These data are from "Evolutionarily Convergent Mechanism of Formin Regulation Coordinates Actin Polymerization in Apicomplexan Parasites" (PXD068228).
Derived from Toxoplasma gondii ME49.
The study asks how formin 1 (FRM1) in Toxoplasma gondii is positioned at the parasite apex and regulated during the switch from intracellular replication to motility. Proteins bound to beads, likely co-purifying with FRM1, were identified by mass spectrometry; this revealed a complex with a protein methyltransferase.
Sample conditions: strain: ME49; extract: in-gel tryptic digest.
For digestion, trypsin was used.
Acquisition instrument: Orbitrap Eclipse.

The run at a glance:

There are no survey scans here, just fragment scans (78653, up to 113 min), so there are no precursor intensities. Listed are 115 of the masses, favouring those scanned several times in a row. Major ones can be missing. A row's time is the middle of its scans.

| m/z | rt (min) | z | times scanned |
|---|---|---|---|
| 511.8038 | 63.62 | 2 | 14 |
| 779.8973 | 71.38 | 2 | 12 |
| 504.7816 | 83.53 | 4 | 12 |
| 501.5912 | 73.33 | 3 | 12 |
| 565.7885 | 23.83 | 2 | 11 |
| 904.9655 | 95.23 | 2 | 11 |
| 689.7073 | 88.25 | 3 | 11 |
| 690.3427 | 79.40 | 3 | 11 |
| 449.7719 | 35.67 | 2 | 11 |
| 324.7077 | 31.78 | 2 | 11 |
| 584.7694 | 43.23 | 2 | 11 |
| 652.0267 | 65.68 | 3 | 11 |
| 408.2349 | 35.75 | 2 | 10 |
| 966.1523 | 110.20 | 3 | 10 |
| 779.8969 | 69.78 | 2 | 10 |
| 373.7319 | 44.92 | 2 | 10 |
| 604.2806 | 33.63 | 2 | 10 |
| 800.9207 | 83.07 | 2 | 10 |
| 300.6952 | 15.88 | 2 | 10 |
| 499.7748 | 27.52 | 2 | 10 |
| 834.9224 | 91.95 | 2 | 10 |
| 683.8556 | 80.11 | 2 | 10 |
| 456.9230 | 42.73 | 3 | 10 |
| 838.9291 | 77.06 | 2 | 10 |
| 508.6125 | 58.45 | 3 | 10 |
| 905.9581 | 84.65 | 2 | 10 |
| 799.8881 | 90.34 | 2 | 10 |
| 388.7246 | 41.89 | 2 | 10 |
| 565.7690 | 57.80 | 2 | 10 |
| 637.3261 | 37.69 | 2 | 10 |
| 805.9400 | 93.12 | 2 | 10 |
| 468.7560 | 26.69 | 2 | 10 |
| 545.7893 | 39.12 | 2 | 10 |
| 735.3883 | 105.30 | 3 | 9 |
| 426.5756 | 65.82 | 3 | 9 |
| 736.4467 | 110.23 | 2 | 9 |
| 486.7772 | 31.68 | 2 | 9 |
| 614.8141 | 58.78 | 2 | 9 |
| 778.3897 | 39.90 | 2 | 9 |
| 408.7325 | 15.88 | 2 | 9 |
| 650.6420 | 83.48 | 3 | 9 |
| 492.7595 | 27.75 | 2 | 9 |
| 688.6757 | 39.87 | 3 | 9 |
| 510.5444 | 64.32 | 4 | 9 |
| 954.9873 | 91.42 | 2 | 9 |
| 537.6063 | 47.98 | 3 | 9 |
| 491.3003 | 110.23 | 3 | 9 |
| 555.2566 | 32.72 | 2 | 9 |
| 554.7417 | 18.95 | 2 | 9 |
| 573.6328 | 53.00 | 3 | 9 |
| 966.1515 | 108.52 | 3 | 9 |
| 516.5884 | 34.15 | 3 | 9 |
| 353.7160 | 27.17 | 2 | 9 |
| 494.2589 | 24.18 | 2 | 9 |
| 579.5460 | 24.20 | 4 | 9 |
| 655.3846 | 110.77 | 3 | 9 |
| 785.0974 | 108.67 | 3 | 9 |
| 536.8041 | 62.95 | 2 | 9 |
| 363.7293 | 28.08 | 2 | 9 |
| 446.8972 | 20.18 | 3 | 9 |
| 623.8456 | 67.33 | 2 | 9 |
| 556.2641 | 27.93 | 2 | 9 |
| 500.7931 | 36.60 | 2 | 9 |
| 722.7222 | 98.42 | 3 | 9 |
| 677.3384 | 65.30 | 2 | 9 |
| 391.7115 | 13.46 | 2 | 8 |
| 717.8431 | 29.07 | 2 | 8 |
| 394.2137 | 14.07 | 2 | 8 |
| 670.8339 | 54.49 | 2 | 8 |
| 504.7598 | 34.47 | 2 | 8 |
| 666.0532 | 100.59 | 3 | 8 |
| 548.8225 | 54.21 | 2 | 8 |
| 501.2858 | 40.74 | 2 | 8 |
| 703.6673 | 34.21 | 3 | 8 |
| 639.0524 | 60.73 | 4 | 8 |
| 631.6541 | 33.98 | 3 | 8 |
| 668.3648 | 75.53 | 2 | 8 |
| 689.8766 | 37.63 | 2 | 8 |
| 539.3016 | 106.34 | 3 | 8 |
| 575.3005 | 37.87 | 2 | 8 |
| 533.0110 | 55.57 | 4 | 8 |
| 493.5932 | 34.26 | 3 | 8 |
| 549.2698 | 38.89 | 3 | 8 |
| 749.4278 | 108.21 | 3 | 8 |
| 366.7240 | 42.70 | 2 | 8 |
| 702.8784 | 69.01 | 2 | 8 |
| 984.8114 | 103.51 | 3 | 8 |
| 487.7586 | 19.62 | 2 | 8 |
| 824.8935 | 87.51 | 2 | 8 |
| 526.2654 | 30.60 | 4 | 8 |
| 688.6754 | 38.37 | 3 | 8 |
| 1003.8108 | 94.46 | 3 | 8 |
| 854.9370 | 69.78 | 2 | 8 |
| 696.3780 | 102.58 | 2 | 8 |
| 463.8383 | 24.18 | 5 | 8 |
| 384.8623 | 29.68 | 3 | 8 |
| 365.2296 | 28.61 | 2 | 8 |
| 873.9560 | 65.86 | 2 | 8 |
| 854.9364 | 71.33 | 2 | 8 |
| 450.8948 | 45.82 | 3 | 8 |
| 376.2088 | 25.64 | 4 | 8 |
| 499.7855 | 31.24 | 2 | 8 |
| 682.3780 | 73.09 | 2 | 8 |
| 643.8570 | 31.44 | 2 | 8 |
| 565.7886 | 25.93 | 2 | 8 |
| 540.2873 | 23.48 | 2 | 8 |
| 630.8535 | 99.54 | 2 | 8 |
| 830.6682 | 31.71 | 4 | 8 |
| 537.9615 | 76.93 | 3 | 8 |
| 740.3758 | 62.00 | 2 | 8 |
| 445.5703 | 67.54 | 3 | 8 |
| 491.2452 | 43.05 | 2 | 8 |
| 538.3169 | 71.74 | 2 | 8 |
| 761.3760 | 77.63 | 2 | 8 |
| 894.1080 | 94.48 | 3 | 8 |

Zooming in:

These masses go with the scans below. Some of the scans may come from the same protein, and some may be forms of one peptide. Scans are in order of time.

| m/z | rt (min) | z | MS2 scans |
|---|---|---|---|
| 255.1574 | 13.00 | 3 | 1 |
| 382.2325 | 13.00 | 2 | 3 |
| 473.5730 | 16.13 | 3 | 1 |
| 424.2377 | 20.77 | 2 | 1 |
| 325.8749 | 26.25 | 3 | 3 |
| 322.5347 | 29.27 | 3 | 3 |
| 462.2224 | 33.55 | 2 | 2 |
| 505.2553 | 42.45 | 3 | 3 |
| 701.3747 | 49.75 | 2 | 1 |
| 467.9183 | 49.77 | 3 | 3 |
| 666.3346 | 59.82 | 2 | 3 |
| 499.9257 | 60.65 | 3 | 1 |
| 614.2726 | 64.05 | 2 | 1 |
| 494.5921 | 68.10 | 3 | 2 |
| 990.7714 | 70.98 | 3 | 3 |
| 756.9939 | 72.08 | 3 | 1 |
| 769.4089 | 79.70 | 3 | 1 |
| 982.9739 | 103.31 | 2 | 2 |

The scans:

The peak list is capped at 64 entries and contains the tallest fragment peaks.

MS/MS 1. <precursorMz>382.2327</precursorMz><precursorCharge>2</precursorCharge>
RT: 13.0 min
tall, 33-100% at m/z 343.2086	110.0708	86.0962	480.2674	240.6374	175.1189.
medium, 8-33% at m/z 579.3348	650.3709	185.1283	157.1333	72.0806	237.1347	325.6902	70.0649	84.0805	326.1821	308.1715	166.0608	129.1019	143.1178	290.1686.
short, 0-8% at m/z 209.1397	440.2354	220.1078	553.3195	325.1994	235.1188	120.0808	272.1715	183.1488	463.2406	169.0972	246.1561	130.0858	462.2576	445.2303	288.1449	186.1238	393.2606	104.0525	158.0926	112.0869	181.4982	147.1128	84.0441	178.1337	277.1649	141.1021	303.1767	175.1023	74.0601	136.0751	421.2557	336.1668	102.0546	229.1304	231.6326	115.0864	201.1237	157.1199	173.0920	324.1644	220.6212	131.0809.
Fragment ions: 70.0649 (P immonium), 72.0806 (V immonium), 86.0962 (L/I immonium), 110.0708 (H immonium), 112.0869 (R-NH3 immonium), 141.1021 (int PA-CO), 157.1333 (a(2)), 158.0926 (y(1)-NH3), 169.0972 (int PA), 175.1189 (y(1)), 185.1283 (b(2)), 209.1397 (int VH-CO), 229.1304 (y(2)-NH3), 235.1188 (int HP), 237.1347 (int VH), 240.6374 (y(4)++), 246.1561 (y(2)), 290.1686 (y(5)++), 308.1715 (int AVH), 325.1994 (y(3)-H2O), 325.6902 (y(6)++), 326.1821 (y(3)-NH3), 343.2086 (y(3)), 393.2606 (a(4)), 421.2557 (b(4)), 462.2576 (y(4)-H2O), 463.2406 (y(4)-NH3), 480.2674 (y(4)), 579.3348 (y(5)), 650.3709 (y(6))
Likeliest peptide: LAVHPAR (confidence 0.99)
From: Endoplasmic reticulum oxidoreductin, putative (TGME49_300380, S8G1J8)

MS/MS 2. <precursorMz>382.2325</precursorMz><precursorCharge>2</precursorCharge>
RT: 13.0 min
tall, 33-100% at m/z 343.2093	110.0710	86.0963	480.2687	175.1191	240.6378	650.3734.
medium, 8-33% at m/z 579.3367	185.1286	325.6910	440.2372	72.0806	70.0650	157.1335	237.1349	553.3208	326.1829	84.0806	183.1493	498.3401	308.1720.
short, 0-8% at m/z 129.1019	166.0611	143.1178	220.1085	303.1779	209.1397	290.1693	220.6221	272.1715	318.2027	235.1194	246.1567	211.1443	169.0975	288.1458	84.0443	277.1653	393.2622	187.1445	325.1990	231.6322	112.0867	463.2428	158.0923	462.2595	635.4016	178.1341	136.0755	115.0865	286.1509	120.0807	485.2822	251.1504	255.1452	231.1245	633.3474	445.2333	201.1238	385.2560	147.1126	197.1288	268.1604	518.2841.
Same precursor as scan 1 and at about the same time. Shared peaks include that scan's y(2), y(3), y(4), y(4)++, y(5), y(5)++, y(6) and y(6)++.
Fragment ions: 70.0650 (P immonium), 72.0806 (V immonium), 86.0963 (L/I immonium), 110.0710 (H immonium), 112.0867 (R-NH3 immonium), 157.1335 (a(2)), 158.0923 (y(1)-NH3), 169.0975 (int PA), 175.1191 (y(1)), 185.1286 (b(2)), 209.1397 (int VH-CO), 235.1194 (int HP), 237.1349 (int VH), 240.6378 (y(4)++), 246.1567 (y(2)), 290.1693 (y(5)++), 308.1720 (int AVH), 325.1990 (y(3)-H2O), 325.6910 (y(6)++), 326.1829 (y(3)-NH3), 343.2093 (y(3)), 462.2595 (y(4)-H2O), 463.2428 (y(4)-NH3), 480.2687 (y(4)), 579.3367 (y(5)), 633.3474 (y(6)-NH3), 650.3734 (y(6))
Likeliest peptide: LAVHPAR (confidence 0.99)
From: Endoplasmic reticulum oxidoreductin, putative (TGME49_300380, S8G1J8)

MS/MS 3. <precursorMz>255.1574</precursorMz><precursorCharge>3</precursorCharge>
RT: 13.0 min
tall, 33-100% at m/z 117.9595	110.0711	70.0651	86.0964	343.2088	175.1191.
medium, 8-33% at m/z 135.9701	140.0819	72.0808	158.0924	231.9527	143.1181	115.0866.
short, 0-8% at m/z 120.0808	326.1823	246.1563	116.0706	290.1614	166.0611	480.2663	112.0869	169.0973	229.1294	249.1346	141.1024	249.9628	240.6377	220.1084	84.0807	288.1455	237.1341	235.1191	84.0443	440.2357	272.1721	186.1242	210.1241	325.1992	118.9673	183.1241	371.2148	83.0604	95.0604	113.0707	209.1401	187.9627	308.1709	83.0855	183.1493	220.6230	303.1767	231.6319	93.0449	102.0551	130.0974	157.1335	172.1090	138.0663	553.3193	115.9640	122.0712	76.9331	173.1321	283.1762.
The same neutral mass as scan 2, at another charge and at about the same time. The peaks in common include scan 2's y(1), y(2), y(3), y(4) and y(4)++.
Fragment ions: 70.0651 (P immonium), 72.0808 (V immonium), 86.0964 (L/I immonium), 110.0711 (H immonium), 112.0869 (R-NH3 immonium), 141.1024 (int PA-CO), 157.1335 (a(2)), 158.0924 (y(1)-NH3), 169.0973 (int PA), 172.1090 (y(3)++), 175.1191 (y(1)), 209.1401 (int VH-CO), 229.1294 (y(2)-NH3), 235.1191 (int HP), 237.1341 (int VH), 240.6377 (y(4)++), 246.1563 (y(2)), 308.1709 (int AVH), 325.1992 (y(3)-H2O), 326.1823 (y(3)-NH3), 343.2088 (y(3)), 480.2663 (y(4))
Likeliest peptide: LAVHPAR (confidence 0.95)
From: Endoplasmic reticulum oxidoreductin, putative (TGME49_300380, S8G1J8)

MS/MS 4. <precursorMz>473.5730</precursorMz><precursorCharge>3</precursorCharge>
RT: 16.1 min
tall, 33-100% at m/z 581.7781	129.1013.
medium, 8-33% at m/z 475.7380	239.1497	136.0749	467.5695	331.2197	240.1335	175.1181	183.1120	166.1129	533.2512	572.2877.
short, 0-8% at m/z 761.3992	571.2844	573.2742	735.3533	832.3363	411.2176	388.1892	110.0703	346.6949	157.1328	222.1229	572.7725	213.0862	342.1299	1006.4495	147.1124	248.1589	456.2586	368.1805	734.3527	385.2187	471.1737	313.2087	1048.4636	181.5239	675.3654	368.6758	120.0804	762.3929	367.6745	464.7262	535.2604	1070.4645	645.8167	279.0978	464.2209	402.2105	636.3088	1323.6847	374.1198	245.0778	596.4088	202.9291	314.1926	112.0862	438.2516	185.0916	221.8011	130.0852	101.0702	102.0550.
Fragment ions: 101.0702 (a(1)), 102.0550 (E immonium), 112.0862 (R-NH3 immonium), 120.0804 (b(2)-H2O++), 166.1129 (y(2)++), 175.1181 (y(1)), 185.0916 (int PD-CO), 213.0862 (int PD), 239.1497 (b(2)-H2O), 240.1335 (b(2)-NH3), 245.0778 (int DE), 313.2087 (y(2)-H2O), 314.1926 (y(2)-NH3), 331.2197 (y(2)), 342.1299 (int PDE), 346.6949 (y(5)++), 374.1198 (int DEE), 388.1892 (y(9)+++), 402.2105 (y(6)-H2O++), 411.2176 (y(6)++), 467.5695 (parent-H2O+++), 471.1737 (int PDEE), 475.7380 (y(7)++), 533.2512 (y(8)++), 572.7725 (y(9)-H2O++), 581.7781 (y(9)++), 1048.4636 (y(8)-NH3)
Likeliest peptide: QKPDEEFVDRR (confidence 0.99)
From: Endoplasmic reticulum oxidoreductin, putative (TGME49_300380, S8G1J8)

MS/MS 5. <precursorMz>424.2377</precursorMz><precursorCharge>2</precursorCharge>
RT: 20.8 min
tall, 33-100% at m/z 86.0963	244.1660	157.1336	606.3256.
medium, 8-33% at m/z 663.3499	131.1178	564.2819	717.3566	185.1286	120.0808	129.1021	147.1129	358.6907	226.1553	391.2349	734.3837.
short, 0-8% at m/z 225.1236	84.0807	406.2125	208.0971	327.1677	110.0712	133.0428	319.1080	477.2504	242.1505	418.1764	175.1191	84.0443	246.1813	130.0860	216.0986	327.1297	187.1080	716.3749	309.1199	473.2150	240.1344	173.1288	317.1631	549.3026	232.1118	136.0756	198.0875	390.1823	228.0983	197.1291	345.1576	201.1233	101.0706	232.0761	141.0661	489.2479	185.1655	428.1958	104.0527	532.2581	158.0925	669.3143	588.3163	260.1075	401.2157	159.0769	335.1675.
Fragment ions: 84.0443 (Q-NH3 immonium), 84.0807 (K-NH3 immonium), 86.0963 (L/I immonium), 101.0706 (Q immonium), 120.0808 (F immonium), 129.1021 (y(1)-H2O), 130.0860 (y(1)-NH3), 141.0661 (int GT-H2O), 147.1129 (y(1)), 159.0769 (int GT), 198.0875 (int GGT-H2O), 216.0986 (int GGT), 225.1236 (b(2)-NH3), 226.1553 (y(2)-H2O), 242.1505 (b(2)), 244.1660 (y(2)), 358.6907 (y(7)-H2O++), 391.2349 (y(3)), 549.3026 (y(5)), 588.3163 (y(6)-H2O), 606.3256 (y(6)), 716.3749 (y(7)-H2O), 717.3566 (y(7)-NH3), 734.3837 (y(7))
Likeliest peptide: LQGGTFPK (confidence 0.99)
From: Endoplasmic reticulum oxidoreductin, putative (TGME49_300380, S8G1J8)

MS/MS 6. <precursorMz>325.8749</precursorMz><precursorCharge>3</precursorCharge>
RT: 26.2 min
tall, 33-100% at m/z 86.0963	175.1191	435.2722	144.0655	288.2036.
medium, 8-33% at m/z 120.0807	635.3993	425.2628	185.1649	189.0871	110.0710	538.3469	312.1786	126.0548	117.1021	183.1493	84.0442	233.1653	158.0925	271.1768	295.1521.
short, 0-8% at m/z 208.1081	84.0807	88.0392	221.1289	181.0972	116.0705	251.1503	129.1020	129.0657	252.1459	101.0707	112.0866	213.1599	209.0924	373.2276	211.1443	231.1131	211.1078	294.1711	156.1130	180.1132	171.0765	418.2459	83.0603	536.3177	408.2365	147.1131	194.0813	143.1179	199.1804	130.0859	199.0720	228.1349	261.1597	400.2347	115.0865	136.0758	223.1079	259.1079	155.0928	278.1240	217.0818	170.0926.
Fragment ions: 84.0442 (Q-NH3 immonium), 86.0963 (L/I immonium), 101.0707 (Q immonium), 110.0710 (H immonium), 112.0866 (R-NH3 immonium), 158.0925 (y(1)-NH3), 175.1191 (y(1)), 183.1493 (int PI-CO), 185.1649 (a(2)), 211.1443 (int PI), 213.1599 (b(2)), 228.1349 (int VQ), 251.1503 (int LH), 295.1521 (y(2)-NH3), 312.1786 (y(2)), 408.2365 (y(3)-NH3), 425.2628 (y(3)), 538.3469 (y(4)), 635.3993 (y(5))
Likeliest peptide: IVQPILHR (confidence 0.99)
From: Endoplasmic reticulum oxidoreductin, putative (TGME49_300380, S8G1J8)

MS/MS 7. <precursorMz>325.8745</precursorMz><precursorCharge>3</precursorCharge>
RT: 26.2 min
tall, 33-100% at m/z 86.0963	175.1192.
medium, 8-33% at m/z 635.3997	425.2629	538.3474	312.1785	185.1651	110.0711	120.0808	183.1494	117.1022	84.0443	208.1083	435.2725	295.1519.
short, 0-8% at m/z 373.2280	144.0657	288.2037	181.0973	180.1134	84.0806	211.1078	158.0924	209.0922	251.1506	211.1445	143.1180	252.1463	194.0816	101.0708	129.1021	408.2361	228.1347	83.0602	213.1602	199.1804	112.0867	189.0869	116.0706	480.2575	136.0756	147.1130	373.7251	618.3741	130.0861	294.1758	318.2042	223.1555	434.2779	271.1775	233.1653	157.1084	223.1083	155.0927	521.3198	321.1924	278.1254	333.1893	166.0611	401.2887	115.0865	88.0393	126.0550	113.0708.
Same precursor as scan 6 and at about the same time. The peaks in common include that scan's b(2), y(1), y(2), y(3), y(4) and y(5).
Fragment ions: 84.0443 (Q-NH3 immonium), 86.0963 (L/I immonium), 101.0708 (Q immonium), 110.0711 (H immonium), 112.0867 (R-NH3 immonium), 157.1084 (y(1)-H2O), 158.0924 (y(1)-NH3), 175.1192 (y(1)), 183.1494 (int PI-CO), 185.1651 (a(2)), 211.1445 (int PI), 213.1602 (b(2)), 223.1555 (int LH-CO), 228.1347 (int VQ), 251.1506 (int LH), 295.1519 (y(2)-NH3), 312.1785 (y(2)), 318.2042 (y(5)++), 408.2361 (y(3)-NH3), 425.2629 (y(3)), 521.3198 (y(4)-NH3), 538.3474 (y(4)), 618.3741 (y(5)-NH3), 635.3997 (y(5))
Likeliest peptide: IVQPILHR (confidence 0.99)
From: Endoplasmic reticulum oxidoreductin, putative (TGME49_300380, S8G1J8)

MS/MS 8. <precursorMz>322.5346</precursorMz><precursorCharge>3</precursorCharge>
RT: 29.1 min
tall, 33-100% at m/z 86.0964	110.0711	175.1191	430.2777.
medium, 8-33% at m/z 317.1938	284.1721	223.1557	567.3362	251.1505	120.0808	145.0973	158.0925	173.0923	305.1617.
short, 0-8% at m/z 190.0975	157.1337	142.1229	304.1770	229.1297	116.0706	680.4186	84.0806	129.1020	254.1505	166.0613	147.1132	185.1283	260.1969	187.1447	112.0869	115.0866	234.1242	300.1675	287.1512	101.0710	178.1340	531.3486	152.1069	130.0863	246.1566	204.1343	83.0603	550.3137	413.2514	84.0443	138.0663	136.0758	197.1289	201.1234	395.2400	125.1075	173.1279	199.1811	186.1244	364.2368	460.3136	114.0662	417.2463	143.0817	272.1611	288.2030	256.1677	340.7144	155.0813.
Fragment ions: 86.0964 (L/I immonium), 110.0711 (H immonium), 112.0869 (R-NH3 immonium), 115.0866 (int AA-CO), 143.0817 (int AA), 145.0973 (int TA-CO), 155.0813 (int TA-H2O), 157.1337 (int AL-CO), 158.0925 (y(1)-NH3), 173.0923 (int TA), 175.1191 (y(1)), 185.1283 (int AL), 187.1447 (a(2)), 197.1289 (b(2)-H2O), 223.1557 (int LH-CO), 229.1297 (y(2)-NH3), 246.1566 (y(2)), 251.1505 (int LH), 256.1677 (int IAA), 284.1721 (y(5)++), 300.1675 (y(3)-NH3), 317.1938 (y(3)), 340.7144 (y(6)++), 364.2368 (int LHI), 413.2514 (y(4)-NH3), 430.2777 (y(4)), 550.3137 (y(5)-NH3), 567.3362 (y(5)), 680.4186 (y(6))
Likeliest peptide: LTALHIAAR (confidence 0.99)
From: Endoplasmic reticulum oxidoreductin, putative (TGME49_300380, S8G1J8)

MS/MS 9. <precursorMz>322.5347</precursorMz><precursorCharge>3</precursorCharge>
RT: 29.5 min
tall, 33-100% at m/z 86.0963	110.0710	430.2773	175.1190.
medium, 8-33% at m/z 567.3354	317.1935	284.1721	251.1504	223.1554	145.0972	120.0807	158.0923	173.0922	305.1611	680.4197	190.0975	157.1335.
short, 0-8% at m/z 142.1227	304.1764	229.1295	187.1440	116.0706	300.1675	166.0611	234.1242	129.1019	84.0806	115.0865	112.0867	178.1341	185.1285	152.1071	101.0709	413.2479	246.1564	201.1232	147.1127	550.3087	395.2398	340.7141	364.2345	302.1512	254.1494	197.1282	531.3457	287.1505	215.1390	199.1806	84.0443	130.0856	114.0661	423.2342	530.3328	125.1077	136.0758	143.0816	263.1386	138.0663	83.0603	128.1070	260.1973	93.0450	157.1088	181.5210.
The same precursor as scan 8 and at about the same time. Recurring here: scan 8's y(1), y(2), y(3), y(4), y(5), y(5)++, y(6) and y(6)++.
Fragment ions: 86.0963 (L/I immonium), 110.0710 (H immonium), 112.0867 (R-NH3 immonium), 115.0865 (int AA-CO), 143.0816 (int AA), 145.0972 (int TA-CO), 157.1088 (y(1)-H2O), 157.1335 (int AL-CO), 158.0923 (y(1)-NH3), 173.0922 (int TA), 175.1190 (y(1)), 185.1285 (int AL), 187.1440 (a(2)), 197.1282 (b(2)-H2O), 215.1390 (b(2)), 223.1554 (int LH-CO), 229.1295 (y(2)-NH3), 246.1564 (y(2)), 251.1504 (int LH), 284.1721 (y(5)++), 300.1675 (y(3)-NH3), 317.1935 (y(3)), 340.7141 (y(6)++), 364.2345 (int LHI), 413.2479 (y(4)-NH3), 423.2342 (int TALH), 430.2773 (y(4)), 550.3087 (y(5)-NH3), 567.3354 (y(5)), 680.4197 (y(6))
Likeliest peptide: LTALHIAAR (confidence 0.99)
From: Endoplasmic reticulum oxidoreductin, putative (TGME49_300380, S8G1J8)

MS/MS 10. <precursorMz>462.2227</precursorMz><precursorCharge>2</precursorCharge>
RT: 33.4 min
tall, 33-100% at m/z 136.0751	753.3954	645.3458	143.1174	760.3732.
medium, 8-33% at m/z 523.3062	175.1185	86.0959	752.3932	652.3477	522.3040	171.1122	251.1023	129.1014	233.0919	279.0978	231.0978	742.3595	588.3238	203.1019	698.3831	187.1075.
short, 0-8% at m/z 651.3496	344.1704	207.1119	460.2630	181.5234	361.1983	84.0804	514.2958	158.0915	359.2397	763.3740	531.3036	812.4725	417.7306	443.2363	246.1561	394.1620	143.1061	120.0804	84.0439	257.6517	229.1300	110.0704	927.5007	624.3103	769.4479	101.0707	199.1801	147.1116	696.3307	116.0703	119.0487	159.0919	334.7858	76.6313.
Fragment ions: 136.0751 (Y immonium), 158.0915 (y(1)-NH3), 159.0919 (W immonium), 175.1185 (y(1)), 251.1023 (a(2)), 279.0978 (b(2)), 344.1704 (y(2)-NH3), 361.1983 (y(2)), 443.2363 (y(3)-NH3), 460.2630 (y(3)), 531.3036 (y(4)), 588.3238 (y(5)), 645.3458 (y(6)), 742.3595 (y(7)-H2O), 760.3732 (y(7))
Likeliest peptide: YDGGAVWR (confidence 0.99)
From: Endoplasmic reticulum oxidoreductin, putative (TGME49_300380, S8G1J8)
Likely co-fragmented peptide: AVTEYLAR [z=2] - 171.1122 (b(2)), 246.1561 (y(2)), 359.2397 (y(3)), 522.3040 (y(4)), 651.3496 (y(5)), 752.3932 (y(6))

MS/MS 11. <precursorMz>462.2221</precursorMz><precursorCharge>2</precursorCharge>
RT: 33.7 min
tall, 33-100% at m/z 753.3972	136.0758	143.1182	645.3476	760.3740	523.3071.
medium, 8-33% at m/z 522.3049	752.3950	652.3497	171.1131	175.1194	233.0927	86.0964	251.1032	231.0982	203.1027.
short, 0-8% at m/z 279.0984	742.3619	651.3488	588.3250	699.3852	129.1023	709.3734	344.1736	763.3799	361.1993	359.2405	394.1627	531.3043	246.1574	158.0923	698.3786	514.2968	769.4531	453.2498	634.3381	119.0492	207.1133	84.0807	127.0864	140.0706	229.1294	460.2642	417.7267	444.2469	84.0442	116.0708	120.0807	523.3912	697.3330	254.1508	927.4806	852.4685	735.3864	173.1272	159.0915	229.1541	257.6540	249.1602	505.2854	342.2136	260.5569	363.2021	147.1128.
The same precursor as scan 10 and at about the same time. The peaks in common include scan 10's b(2), y(1), y(2), y(3), y(4), y(5), y(6) and y(7).
Fragment ions: 136.0758 (Y immonium), 158.0923 (y(1)-NH3), 159.0915 (W immonium), 175.1194 (y(1)), 251.1032 (a(2)), 279.0984 (b(2)), 344.1736 (y(2)-NH3), 361.1993 (y(2)), 460.2642 (y(3)), 531.3043 (y(4)), 588.3250 (y(5)), 645.3476 (y(6)), 742.3619 (y(7)-H2O), 760.3740 (y(7))
Likeliest peptide: YDGGAVWR (confidence 0.99)
From: Endoplasmic reticulum oxidoreductin, putative (TGME49_300380, S8G1J8)
Likely co-fragmented peptide: AVTEYLAR [z=2] - 171.1131 (b(2)), 246.1574 (y(2)), 359.2405 (y(3)), 522.3049 (y(4)), 651.3488 (y(5)), 752.3950 (y(6))

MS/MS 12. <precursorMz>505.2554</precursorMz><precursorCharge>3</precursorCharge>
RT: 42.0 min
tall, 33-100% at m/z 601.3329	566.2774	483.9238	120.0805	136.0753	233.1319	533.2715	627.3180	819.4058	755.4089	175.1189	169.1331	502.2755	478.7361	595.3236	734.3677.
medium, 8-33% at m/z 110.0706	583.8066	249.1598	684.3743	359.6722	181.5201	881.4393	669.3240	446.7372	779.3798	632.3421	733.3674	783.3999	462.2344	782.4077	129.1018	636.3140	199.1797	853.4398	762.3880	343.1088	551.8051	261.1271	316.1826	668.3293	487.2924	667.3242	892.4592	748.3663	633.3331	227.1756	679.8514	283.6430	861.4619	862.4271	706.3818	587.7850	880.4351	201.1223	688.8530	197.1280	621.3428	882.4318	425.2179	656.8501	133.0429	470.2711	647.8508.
Fragment ions: 110.0706 (H immonium), 175.1189 (y(1)), 197.1280 (b(2)-CH4SO), 233.1319 (a(2)), 261.1271 (b(2)), 446.7372 (y(8)-CH4SO++), 478.7361 (y(8)++), 483.9238 (parent-CH4SO+++), 551.8051 (y(10)-CH4SO++), 566.2774 (int PLHAM(+15.99)), 583.8066 (y(10)++), 595.3236 (y(11)-CH4SO++), 601.3329 (y(5)), 627.3180 (y(11)++), 748.3663 (y(6)), 755.4089 (y(7)-CH4SO), 819.4058 (y(7)), 892.4592 (y(8)-CH4SO)
Likeliest peptide: M(+15.99)LSPLHAM(+15.99)PSLER (confidence 0.99)
From: Endoplasmic reticulum oxidoreductin, putative (TGME49_300380, S8G1J8)
Likely co-fragmented peptide: ASRPSSFFVAETGR [z=3] - 462.2344 (y(4)), 533.2715 (y(5)), 632.3421 (y(6)), 733.3674 (b(7)), 880.4351 (b(8))

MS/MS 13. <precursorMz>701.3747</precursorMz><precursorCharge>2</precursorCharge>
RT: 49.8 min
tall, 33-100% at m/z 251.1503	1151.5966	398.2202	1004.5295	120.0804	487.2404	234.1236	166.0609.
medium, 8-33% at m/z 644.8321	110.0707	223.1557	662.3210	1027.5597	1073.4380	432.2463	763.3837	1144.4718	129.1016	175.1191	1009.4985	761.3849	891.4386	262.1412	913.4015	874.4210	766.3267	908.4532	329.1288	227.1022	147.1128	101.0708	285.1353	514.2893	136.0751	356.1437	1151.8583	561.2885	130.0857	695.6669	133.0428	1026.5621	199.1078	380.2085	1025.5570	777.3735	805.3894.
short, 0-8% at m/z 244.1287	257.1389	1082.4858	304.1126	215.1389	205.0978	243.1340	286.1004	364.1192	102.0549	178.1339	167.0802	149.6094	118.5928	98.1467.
Fragment ions: 101.0708 (Q immonium), 102.0549 (E immonium), 110.0707 (H immonium), 120.0804 (F immonium), 129.1016 (y(1)-H2O), 130.0857 (y(1)-NH3), 147.1128 (y(1)), 223.1557 (a(2)), 244.1287 (y(2)-H2O), 251.1503 (b(2)), 257.1389 (int HF-CO), 262.1412 (y(2)), 285.1353 (int HF), 380.2085 (b(3)-H2O), 398.2202 (b(3)), 432.2463 (y(4)), 561.2885 (y(5)), 644.8321 (y(11)++), 763.3837 (y(7)), 874.4210 (y(8)-NH3), 891.4386 (y(8)), 1004.5295 (y(9)), 1151.5966 (y(10))
Likeliest peptide: LHFLQTTEGIDK (confidence 0.99)
From: Endoplasmic reticulum oxidoreductin, putative (TGME49_300380, S8G1J8)

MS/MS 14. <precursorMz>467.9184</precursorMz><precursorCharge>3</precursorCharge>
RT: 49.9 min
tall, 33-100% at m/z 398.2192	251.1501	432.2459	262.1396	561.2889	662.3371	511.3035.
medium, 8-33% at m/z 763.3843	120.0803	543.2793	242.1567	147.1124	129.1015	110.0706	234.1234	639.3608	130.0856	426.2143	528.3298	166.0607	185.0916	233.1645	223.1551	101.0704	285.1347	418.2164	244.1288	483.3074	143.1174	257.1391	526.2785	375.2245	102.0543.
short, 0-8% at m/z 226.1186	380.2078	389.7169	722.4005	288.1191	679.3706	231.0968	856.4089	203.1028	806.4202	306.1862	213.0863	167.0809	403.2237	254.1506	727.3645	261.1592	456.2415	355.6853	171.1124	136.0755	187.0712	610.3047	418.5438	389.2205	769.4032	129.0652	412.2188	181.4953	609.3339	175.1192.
Same neutral mass as scan 13, at another charge and at about the same time. The peaks in common include that scan's b(2), b(3), y(1), y(2), y(4), y(5) and y(7).
Fragment ions: 101.0704 (Q immonium), 102.0543 (E immonium), 110.0706 (H immonium), 120.0803 (F immonium), 129.1015 (y(1)-H2O), 130.0856 (y(1)-NH3), 143.1174 (int GI-CO), 147.1124 (y(1)), 171.1124 (int GI), 185.0916 (int TT-H2O), 187.0712 (int EG), 203.1028 (int TT), 213.0863 (int TE-H2O), 223.1551 (a(2)), 231.0968 (int TE), 233.1645 (int FL-CO), 244.1288 (y(2)-H2O), 251.1501 (b(2)), 257.1391 (int HF-CO), 261.1592 (int FL), 262.1396 (y(2)), 285.1347 (int HF), 288.1191 (int TEG), 375.2245 (y(3)), 380.2078 (b(3)-H2O), 389.2205 (int FLQ), 398.2192 (b(3)), 432.2459 (y(4)), 483.3074 (a(4)), 511.3035 (b(4)), 526.2785 (int HFLQ), 543.2793 (y(5)-H2O), 561.2889 (y(5)), 639.3608 (b(5)), 662.3371 (y(6)), 722.4005 (b(6)-H2O), 763.3843 (y(7))
Likeliest peptide: LHFLQTTEGIDK (confidence 0.99)
From: Endoplasmic reticulum oxidoreductin, putative (TGME49_300380, S8G1J8)

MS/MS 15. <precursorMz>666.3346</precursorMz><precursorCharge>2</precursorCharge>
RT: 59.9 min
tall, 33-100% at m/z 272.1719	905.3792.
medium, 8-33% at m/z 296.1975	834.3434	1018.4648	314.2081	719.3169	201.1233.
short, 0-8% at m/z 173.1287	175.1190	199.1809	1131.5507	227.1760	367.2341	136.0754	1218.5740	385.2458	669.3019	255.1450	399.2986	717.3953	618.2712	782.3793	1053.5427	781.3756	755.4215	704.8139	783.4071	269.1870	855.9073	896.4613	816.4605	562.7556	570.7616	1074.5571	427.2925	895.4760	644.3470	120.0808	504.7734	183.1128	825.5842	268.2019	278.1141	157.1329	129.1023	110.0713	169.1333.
Fragment ions: 173.1287 (a(2)), 175.1190 (y(1)), 183.1128 (b(2)-H2O), 199.1809 (int LL-CO), 201.1233 (b(2)), 227.1760 (int LL), 255.1450 (y(2)-NH3), 272.1719 (y(2)), 296.1975 (b(3)-H2O), 314.2081 (b(3)), 385.2458 (int SLLA), 399.2986 (a(4)), 427.2925 (b(4)), 618.2712 (y(5)), 719.3169 (y(6)), 834.3434 (y(7)), 905.3792 (y(8)), 1018.4648 (y(9)), 1131.5507 (y(10)), 1218.5740 (y(11))
Likeliest peptide: LSLLADTC(+57.02)ADPR (confidence 0.99)
From: Endoplasmic reticulum oxidoreductin, putative (TGME49_300380, S8G1J8)

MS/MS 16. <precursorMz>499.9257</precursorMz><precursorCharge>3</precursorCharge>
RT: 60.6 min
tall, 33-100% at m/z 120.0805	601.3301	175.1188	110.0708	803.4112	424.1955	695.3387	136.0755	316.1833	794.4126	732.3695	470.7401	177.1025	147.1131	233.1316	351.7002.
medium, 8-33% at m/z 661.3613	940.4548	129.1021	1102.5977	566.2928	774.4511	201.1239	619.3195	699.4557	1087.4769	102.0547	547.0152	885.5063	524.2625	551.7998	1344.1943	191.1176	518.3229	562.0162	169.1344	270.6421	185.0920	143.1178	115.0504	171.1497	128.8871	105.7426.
Relative to scan 12, the neutral mass is about 15.99 Da lighter. The peaks in common include that scan's y(1) and y(5). Shifted by that mass, divided by the ion's charge: scan 12's y(6) to 732.3695, y(7) to 803.4112, y(8)++ to 470.7401, y(11)++ to 619.3195.
Fragment ions: 102.0547 (E immonium), 110.0708 (H immonium), 175.1188 (y(1)), 233.1316 (a(2)), 470.7401 (y(8)++), 601.3301 (y(5)), 619.3195 (y(11)++), 732.3695 (y(6)), 803.4112 (y(7)), 940.4548 (y(8))
Likeliest peptide: M(+15.99)LSPLHAMPSLER (confidence 0.99)
From: Endoplasmic reticulum oxidoreductin, putative (TGME49_300380, S8G1J8)

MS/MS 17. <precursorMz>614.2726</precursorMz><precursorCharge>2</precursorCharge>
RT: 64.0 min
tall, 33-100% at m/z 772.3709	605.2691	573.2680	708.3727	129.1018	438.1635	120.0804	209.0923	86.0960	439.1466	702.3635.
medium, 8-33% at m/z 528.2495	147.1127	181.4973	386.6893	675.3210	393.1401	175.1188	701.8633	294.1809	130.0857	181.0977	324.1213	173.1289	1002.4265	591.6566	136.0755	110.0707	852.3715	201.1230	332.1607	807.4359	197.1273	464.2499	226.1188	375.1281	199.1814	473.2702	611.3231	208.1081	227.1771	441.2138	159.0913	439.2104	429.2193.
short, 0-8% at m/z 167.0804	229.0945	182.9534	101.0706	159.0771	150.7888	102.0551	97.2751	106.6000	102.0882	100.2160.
Fragment ions: 101.0706 (a(1)), 120.0804 (F immonium), 129.1018 (y(1)-H2O), 130.0857 (y(1)-NH3), 147.1127 (y(1)), 208.1081 (b(2)-H2O), 209.0923 (b(2)-NH3), 226.1188 (b(2)), 294.1809 (y(2)), 324.1213 (b(3)-NH3), 332.1607 (int PFS), 386.6893 (y(6)++), 438.1635 (b(4)-H2O), 439.1466 (b(4)-NH3), 441.2138 (y(3)), 464.2499 (y(4)-CH4SO), 528.2495 (y(4)), 605.2691 (parent-H2O++), 611.3231 (y(5)-CH4SO), 675.3210 (y(5)), 708.3727 (y(6)-CH4SO), 772.3709 (y(6)), 1002.4265 (y(8))
Likeliest peptide: QPDDPFSM(+15.99)FK (confidence 0.99)
From: Endoplasmic reticulum oxidoreductin, putative (TGME49_300380, S8G1J8)

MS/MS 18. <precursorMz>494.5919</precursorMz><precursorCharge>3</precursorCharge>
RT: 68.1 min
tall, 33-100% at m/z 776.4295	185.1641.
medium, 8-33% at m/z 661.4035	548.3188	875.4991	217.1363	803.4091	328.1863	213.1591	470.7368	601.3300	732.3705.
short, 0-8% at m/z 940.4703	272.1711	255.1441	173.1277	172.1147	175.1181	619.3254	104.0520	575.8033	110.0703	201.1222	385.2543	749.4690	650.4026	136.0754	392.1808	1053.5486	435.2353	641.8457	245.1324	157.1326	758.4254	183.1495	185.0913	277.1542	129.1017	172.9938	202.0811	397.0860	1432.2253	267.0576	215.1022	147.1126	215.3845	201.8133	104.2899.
Compared with scan 16, this peptide measures about 16.00 Da lighter. The peaks in common include scan 16's y(1), y(5), y(6), y(7), y(8), y(8)++ and y(11)++.
Fragment ions: 104.0520 (M immonium), 110.0703 (H immonium), 175.1181 (y(1)), 217.1363 (a(2)), 245.1324 (b(2)), 435.2353 (int SPLH), 470.7368 (y(8)++), 575.8033 (y(10)++), 601.3300 (y(5)), 619.3254 (y(11)++), 732.3705 (y(6)), 803.4091 (y(7)), 940.4703 (y(8)), 1053.5486 (y(9))
Likeliest peptide: MLSPLHAMPSLER (confidence 0.99)
From: Endoplasmic reticulum oxidoreductin, putative (TGME49_300380, S8G1J8)
Likely co-fragmented peptide: IVDLYIPR [z=2] - 213.1591 (b(2)), 272.1711 (y(2)), 328.1863 (b(3)), 385.2543 (y(3)), 548.3188 (y(4)), 661.4035 (y(5)), 776.4295 (y(6)), 875.4991 (y(7))

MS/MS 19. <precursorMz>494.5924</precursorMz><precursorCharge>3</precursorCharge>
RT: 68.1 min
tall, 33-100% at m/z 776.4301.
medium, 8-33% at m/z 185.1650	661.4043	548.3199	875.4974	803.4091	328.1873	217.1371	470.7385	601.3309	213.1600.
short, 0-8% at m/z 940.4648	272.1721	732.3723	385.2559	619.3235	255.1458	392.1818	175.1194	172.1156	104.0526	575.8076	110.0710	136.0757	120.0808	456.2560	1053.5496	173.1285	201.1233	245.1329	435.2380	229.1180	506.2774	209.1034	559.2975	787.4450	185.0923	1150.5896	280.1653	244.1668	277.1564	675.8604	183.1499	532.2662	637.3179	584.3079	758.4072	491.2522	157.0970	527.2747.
Same precursor as scan 18 and at about the same time. The peaks in common include scan 18's y(5), y(6), y(7), y(8), y(8)++, y(9), y(10)++ and y(11)++.
Fragment ions: 104.0526 (M immonium), 110.0710 (H immonium), 175.1194 (y(1)), 217.1371 (a(2)), 245.1329 (b(2)), 435.2380 (int SPLH), 470.7385 (y(8)++), 527.2747 (y(9)++), 575.8076 (y(10)++), 584.3079 (y(5)-NH3), 601.3309 (y(5)), 619.3235 (y(11)++), 675.8604 (y(12)++), 732.3723 (y(6)), 803.4091 (y(7)), 940.4648 (y(8)), 1053.5496 (y(9)), 1150.5896 (y(10))
Likeliest peptide: MLSPLHAMPSLER (confidence 0.99)
From: Endoplasmic reticulum oxidoreductin, putative (TGME49_300380, S8G1J8)
Likely co-fragmented peptide: IVDLYIPR [z=2] - 213.1600 (b(2)), 272.1721 (y(2)), 328.1873 (b(3)), 385.2559 (y(3)), 548.3199 (y(4)), 661.4043 (y(5)), 776.4301 (y(6)), 875.4974 (y(7))

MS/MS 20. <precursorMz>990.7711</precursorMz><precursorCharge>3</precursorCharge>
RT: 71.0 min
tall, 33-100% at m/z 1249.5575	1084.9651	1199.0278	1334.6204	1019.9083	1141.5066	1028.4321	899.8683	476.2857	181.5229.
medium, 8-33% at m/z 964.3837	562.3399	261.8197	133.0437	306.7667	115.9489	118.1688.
Fragment ions: 133.0437 (C(cam) immonium), 476.2857 (y(4)), 899.8683 (y(15)++), 964.3837 (y(16)++), 1019.9083 (y(17)-NH3++), 1028.4321 (y(17)++), 1084.9651 (y(18)++), 1141.5066 (y(19)++), 1199.0278 (y(20)++), 1249.5575 (y(21)++), 1334.6204 (y(23)++)
Likeliest peptide: AAC(+57.02)GLTDILQEC(+57.02)SC(+57.02)ETGNNREDLSTR (confidence 0.90)
From: Endoplasmic reticulum oxidoreductin, putative (TGME49_300380, S8G1J8)

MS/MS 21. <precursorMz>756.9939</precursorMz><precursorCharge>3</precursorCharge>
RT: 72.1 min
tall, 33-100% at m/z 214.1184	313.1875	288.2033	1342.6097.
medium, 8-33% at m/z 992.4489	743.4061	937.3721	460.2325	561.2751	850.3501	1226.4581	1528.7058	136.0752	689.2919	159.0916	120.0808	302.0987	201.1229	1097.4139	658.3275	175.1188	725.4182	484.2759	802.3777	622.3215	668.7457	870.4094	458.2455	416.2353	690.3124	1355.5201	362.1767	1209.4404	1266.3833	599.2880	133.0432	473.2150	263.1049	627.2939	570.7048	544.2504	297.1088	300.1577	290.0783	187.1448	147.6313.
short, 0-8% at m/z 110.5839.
Fragment ions: 133.0432 (C(cam) immonium), 175.1188 (y(1)), 460.2325 (y(4)), 473.2150 (b(5)), 484.2759 (int ILQE), 544.2504 (y(5)-NH3), 561.2751 (y(5)), 668.7457 (y(11)-H2O++), 689.2919 (b(7)), 690.3124 (y(6)), 802.3777 (b(8)), 850.3501 (y(7)), 937.3721 (y(8)), 1097.4139 (y(9)), 1209.4404 (y(10)-NH3), 1226.4581 (y(10))
Likeliest peptide: AAC(+57.02)GLTDILQEC(+57.02)SC(+57.02)ETGNNR (confidence 0.99)
From: Endoplasmic reticulum oxidoreductin, putative (TGME49_300380, S8G1J8)

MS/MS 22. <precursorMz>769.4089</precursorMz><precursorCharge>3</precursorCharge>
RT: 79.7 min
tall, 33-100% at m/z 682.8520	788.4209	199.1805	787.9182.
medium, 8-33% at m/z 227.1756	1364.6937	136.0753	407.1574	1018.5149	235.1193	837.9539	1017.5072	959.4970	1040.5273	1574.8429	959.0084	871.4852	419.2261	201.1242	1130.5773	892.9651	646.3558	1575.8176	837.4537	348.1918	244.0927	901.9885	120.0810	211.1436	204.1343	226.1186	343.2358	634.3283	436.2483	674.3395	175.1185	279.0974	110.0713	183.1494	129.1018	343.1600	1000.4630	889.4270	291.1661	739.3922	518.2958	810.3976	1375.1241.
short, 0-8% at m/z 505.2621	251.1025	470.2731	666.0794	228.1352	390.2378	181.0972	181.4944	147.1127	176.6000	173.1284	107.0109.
Fragment ions: 110.0713 (H immonium), 129.1018 (y(1)-H2O), 136.0753 (Y immonium), 147.1127 (y(1)), 183.1494 (int PL-CO), 199.1805 (a(2)), 204.1343 (y(2)), 211.1436 (int PL), 227.1756 (b(2)), 228.1352 (int QV), 235.1193 (int PH), 244.0927 (int DQ), 251.1025 (int YD-CO), 279.0974 (int YD), 291.1661 (y(3)), 343.1600 (int DQV), 348.1918 (y(4)), 390.2378 (b(3)), 407.1574 (int YDQ), 419.2261 (y(5)), 505.2621 (b(4)), 518.2958 (y(6)), 634.3283 (y(13)++), 646.3558 (y(8)), 674.3395 (y(14)-NH3++), 682.8520 (y(14)++), 739.3922 (y(15)++), 787.9182 (y(16)++), 788.4209 (y(16)++ isotope), 837.4537 (y(17)++), 837.9539 (y(17)++ isotope), 889.4270 (y(10)), 892.9651 (y(18)-NH3++), 959.0084 (y(19)++), 1000.4630 (y(11)-NH3), 1017.5072 (y(11)), 1040.5273 (y(20)++), 1130.5773 (y(12)), 1364.6937 (y(14)), 1574.8429 (y(16))
Likeliest peptide: LLYDQVPLPHLQNEGAVAGSGK (confidence 0.99)
From: Endoplasmic reticulum oxidoreductin, putative (TGME49_300380, S8G1J8)

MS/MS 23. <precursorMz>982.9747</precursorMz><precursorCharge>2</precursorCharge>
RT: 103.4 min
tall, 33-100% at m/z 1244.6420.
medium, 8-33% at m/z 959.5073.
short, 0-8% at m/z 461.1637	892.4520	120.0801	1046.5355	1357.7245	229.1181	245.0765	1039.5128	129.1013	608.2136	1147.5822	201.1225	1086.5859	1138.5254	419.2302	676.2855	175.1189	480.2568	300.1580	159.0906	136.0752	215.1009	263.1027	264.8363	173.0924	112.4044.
Fragment ions: 120.0801 (F immonium), 159.0906 (W immonium), 175.1189 (y(1)), 245.0765 (int DE), 263.1027 (int FD), 461.1637 (b(4)-H2O), 480.2568 (y(8)++), 608.2136 (b(5)), 959.5073 (y(8)), 1046.5355 (y(9)), 1147.5822 (y(10)), 1244.6420 (y(11)), 1357.7245 (y(12))
Likeliest peptide: ESFDELPTSPPFSWVAR (confidence 0.90)
From: Endoplasmic reticulum oxidoreductin, putative (TGME49_300380, S8G1J8)

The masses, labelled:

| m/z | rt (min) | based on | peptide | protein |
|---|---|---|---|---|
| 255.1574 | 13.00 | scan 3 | LAVHPAR | Endoplasmic reticulum oxidoreductin, putative (S8G1J8) |
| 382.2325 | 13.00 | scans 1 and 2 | LAVHPAR | Endoplasmic reticulum oxidoreductin, putative (S8G1J8) |
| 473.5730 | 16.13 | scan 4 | QKPDEEFVDRR | Endoplasmic reticulum oxidoreductin, putative (S8G1J8) |
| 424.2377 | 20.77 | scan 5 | LQGGTFPK | Endoplasmic reticulum oxidoreductin, putative (S8G1J8) |
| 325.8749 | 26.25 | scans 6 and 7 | IVQPILHR | Endoplasmic reticulum oxidoreductin, putative (S8G1J8) |
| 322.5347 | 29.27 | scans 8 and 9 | LTALHIAAR | Endoplasmic reticulum oxidoreductin, putative (S8G1J8) |
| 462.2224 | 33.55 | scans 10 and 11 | YDGGAVWR | Endoplasmic reticulum oxidoreductin, putative (S8G1J8) |
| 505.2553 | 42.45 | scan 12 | M(+15.99)LSPLHAM(+15.99)PSLER | Endoplasmic reticulum oxidoreductin, putative (S8G1J8) |
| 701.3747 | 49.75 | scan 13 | LHFLQTTEGIDK | Endoplasmic reticulum oxidoreductin, putative (S8G1J8) |
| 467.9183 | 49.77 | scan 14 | LHFLQTTEGIDK | Endoplasmic reticulum oxidoreductin, putative (S8G1J8) |
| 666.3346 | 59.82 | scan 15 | LSLLADTC(+57.02)ADPR | Endoplasmic reticulum oxidoreductin, putative (S8G1J8) |
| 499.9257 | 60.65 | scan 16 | M(+15.99)LSPLHAMPSLER | Endoplasmic reticulum oxidoreductin, putative (S8G1J8) |
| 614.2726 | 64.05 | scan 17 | QPDDPFSM(+15.99)FK | Endoplasmic reticulum oxidoreductin, putative (S8G1J8) |
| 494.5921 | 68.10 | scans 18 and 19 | MLSPLHAMPSLER | Endoplasmic reticulum oxidoreductin, putative (S8G1J8) |
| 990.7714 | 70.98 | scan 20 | AAC(+57.02)GLTDILQEC(+57.02)SC(+57.02)ETGNNREDLSTR | Endoplasmic reticulum oxidoreductin, putative (S8G1J8) |
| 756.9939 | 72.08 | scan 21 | AAC(+57.02)GLTDILQEC(+57.02)SC(+57.02)ETGNNR | Endoplasmic reticulum oxidoreductin, putative (S8G1J8) |
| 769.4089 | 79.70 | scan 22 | LLYDQVPLPHLQNEGAVAGSGK | Endoplasmic reticulum oxidoreductin, putative (S8G1J8) |
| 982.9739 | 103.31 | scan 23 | ESFDELPTSPPFSWVAR | Endoplasmic reticulum oxidoreductin, putative (S8G1J8) |

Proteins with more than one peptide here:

- Scans 1, 2, 3, 4, 5, 6, 7, 8, 9, 10, 11, 12, 13, 14, 15, 16, 17, 18, 19, 20, 21, 22 and 23: 14 peptides of Endoplasmic reticulum oxidoreductin, putative (TGME49_300380, S8G1J8). These scans cover residues 64-80, 123-130, 142-153, 187-197, 213-222, 227-234, 257-286, 384-390, 404-429, 461-472 and 490-511 of its 587 residues.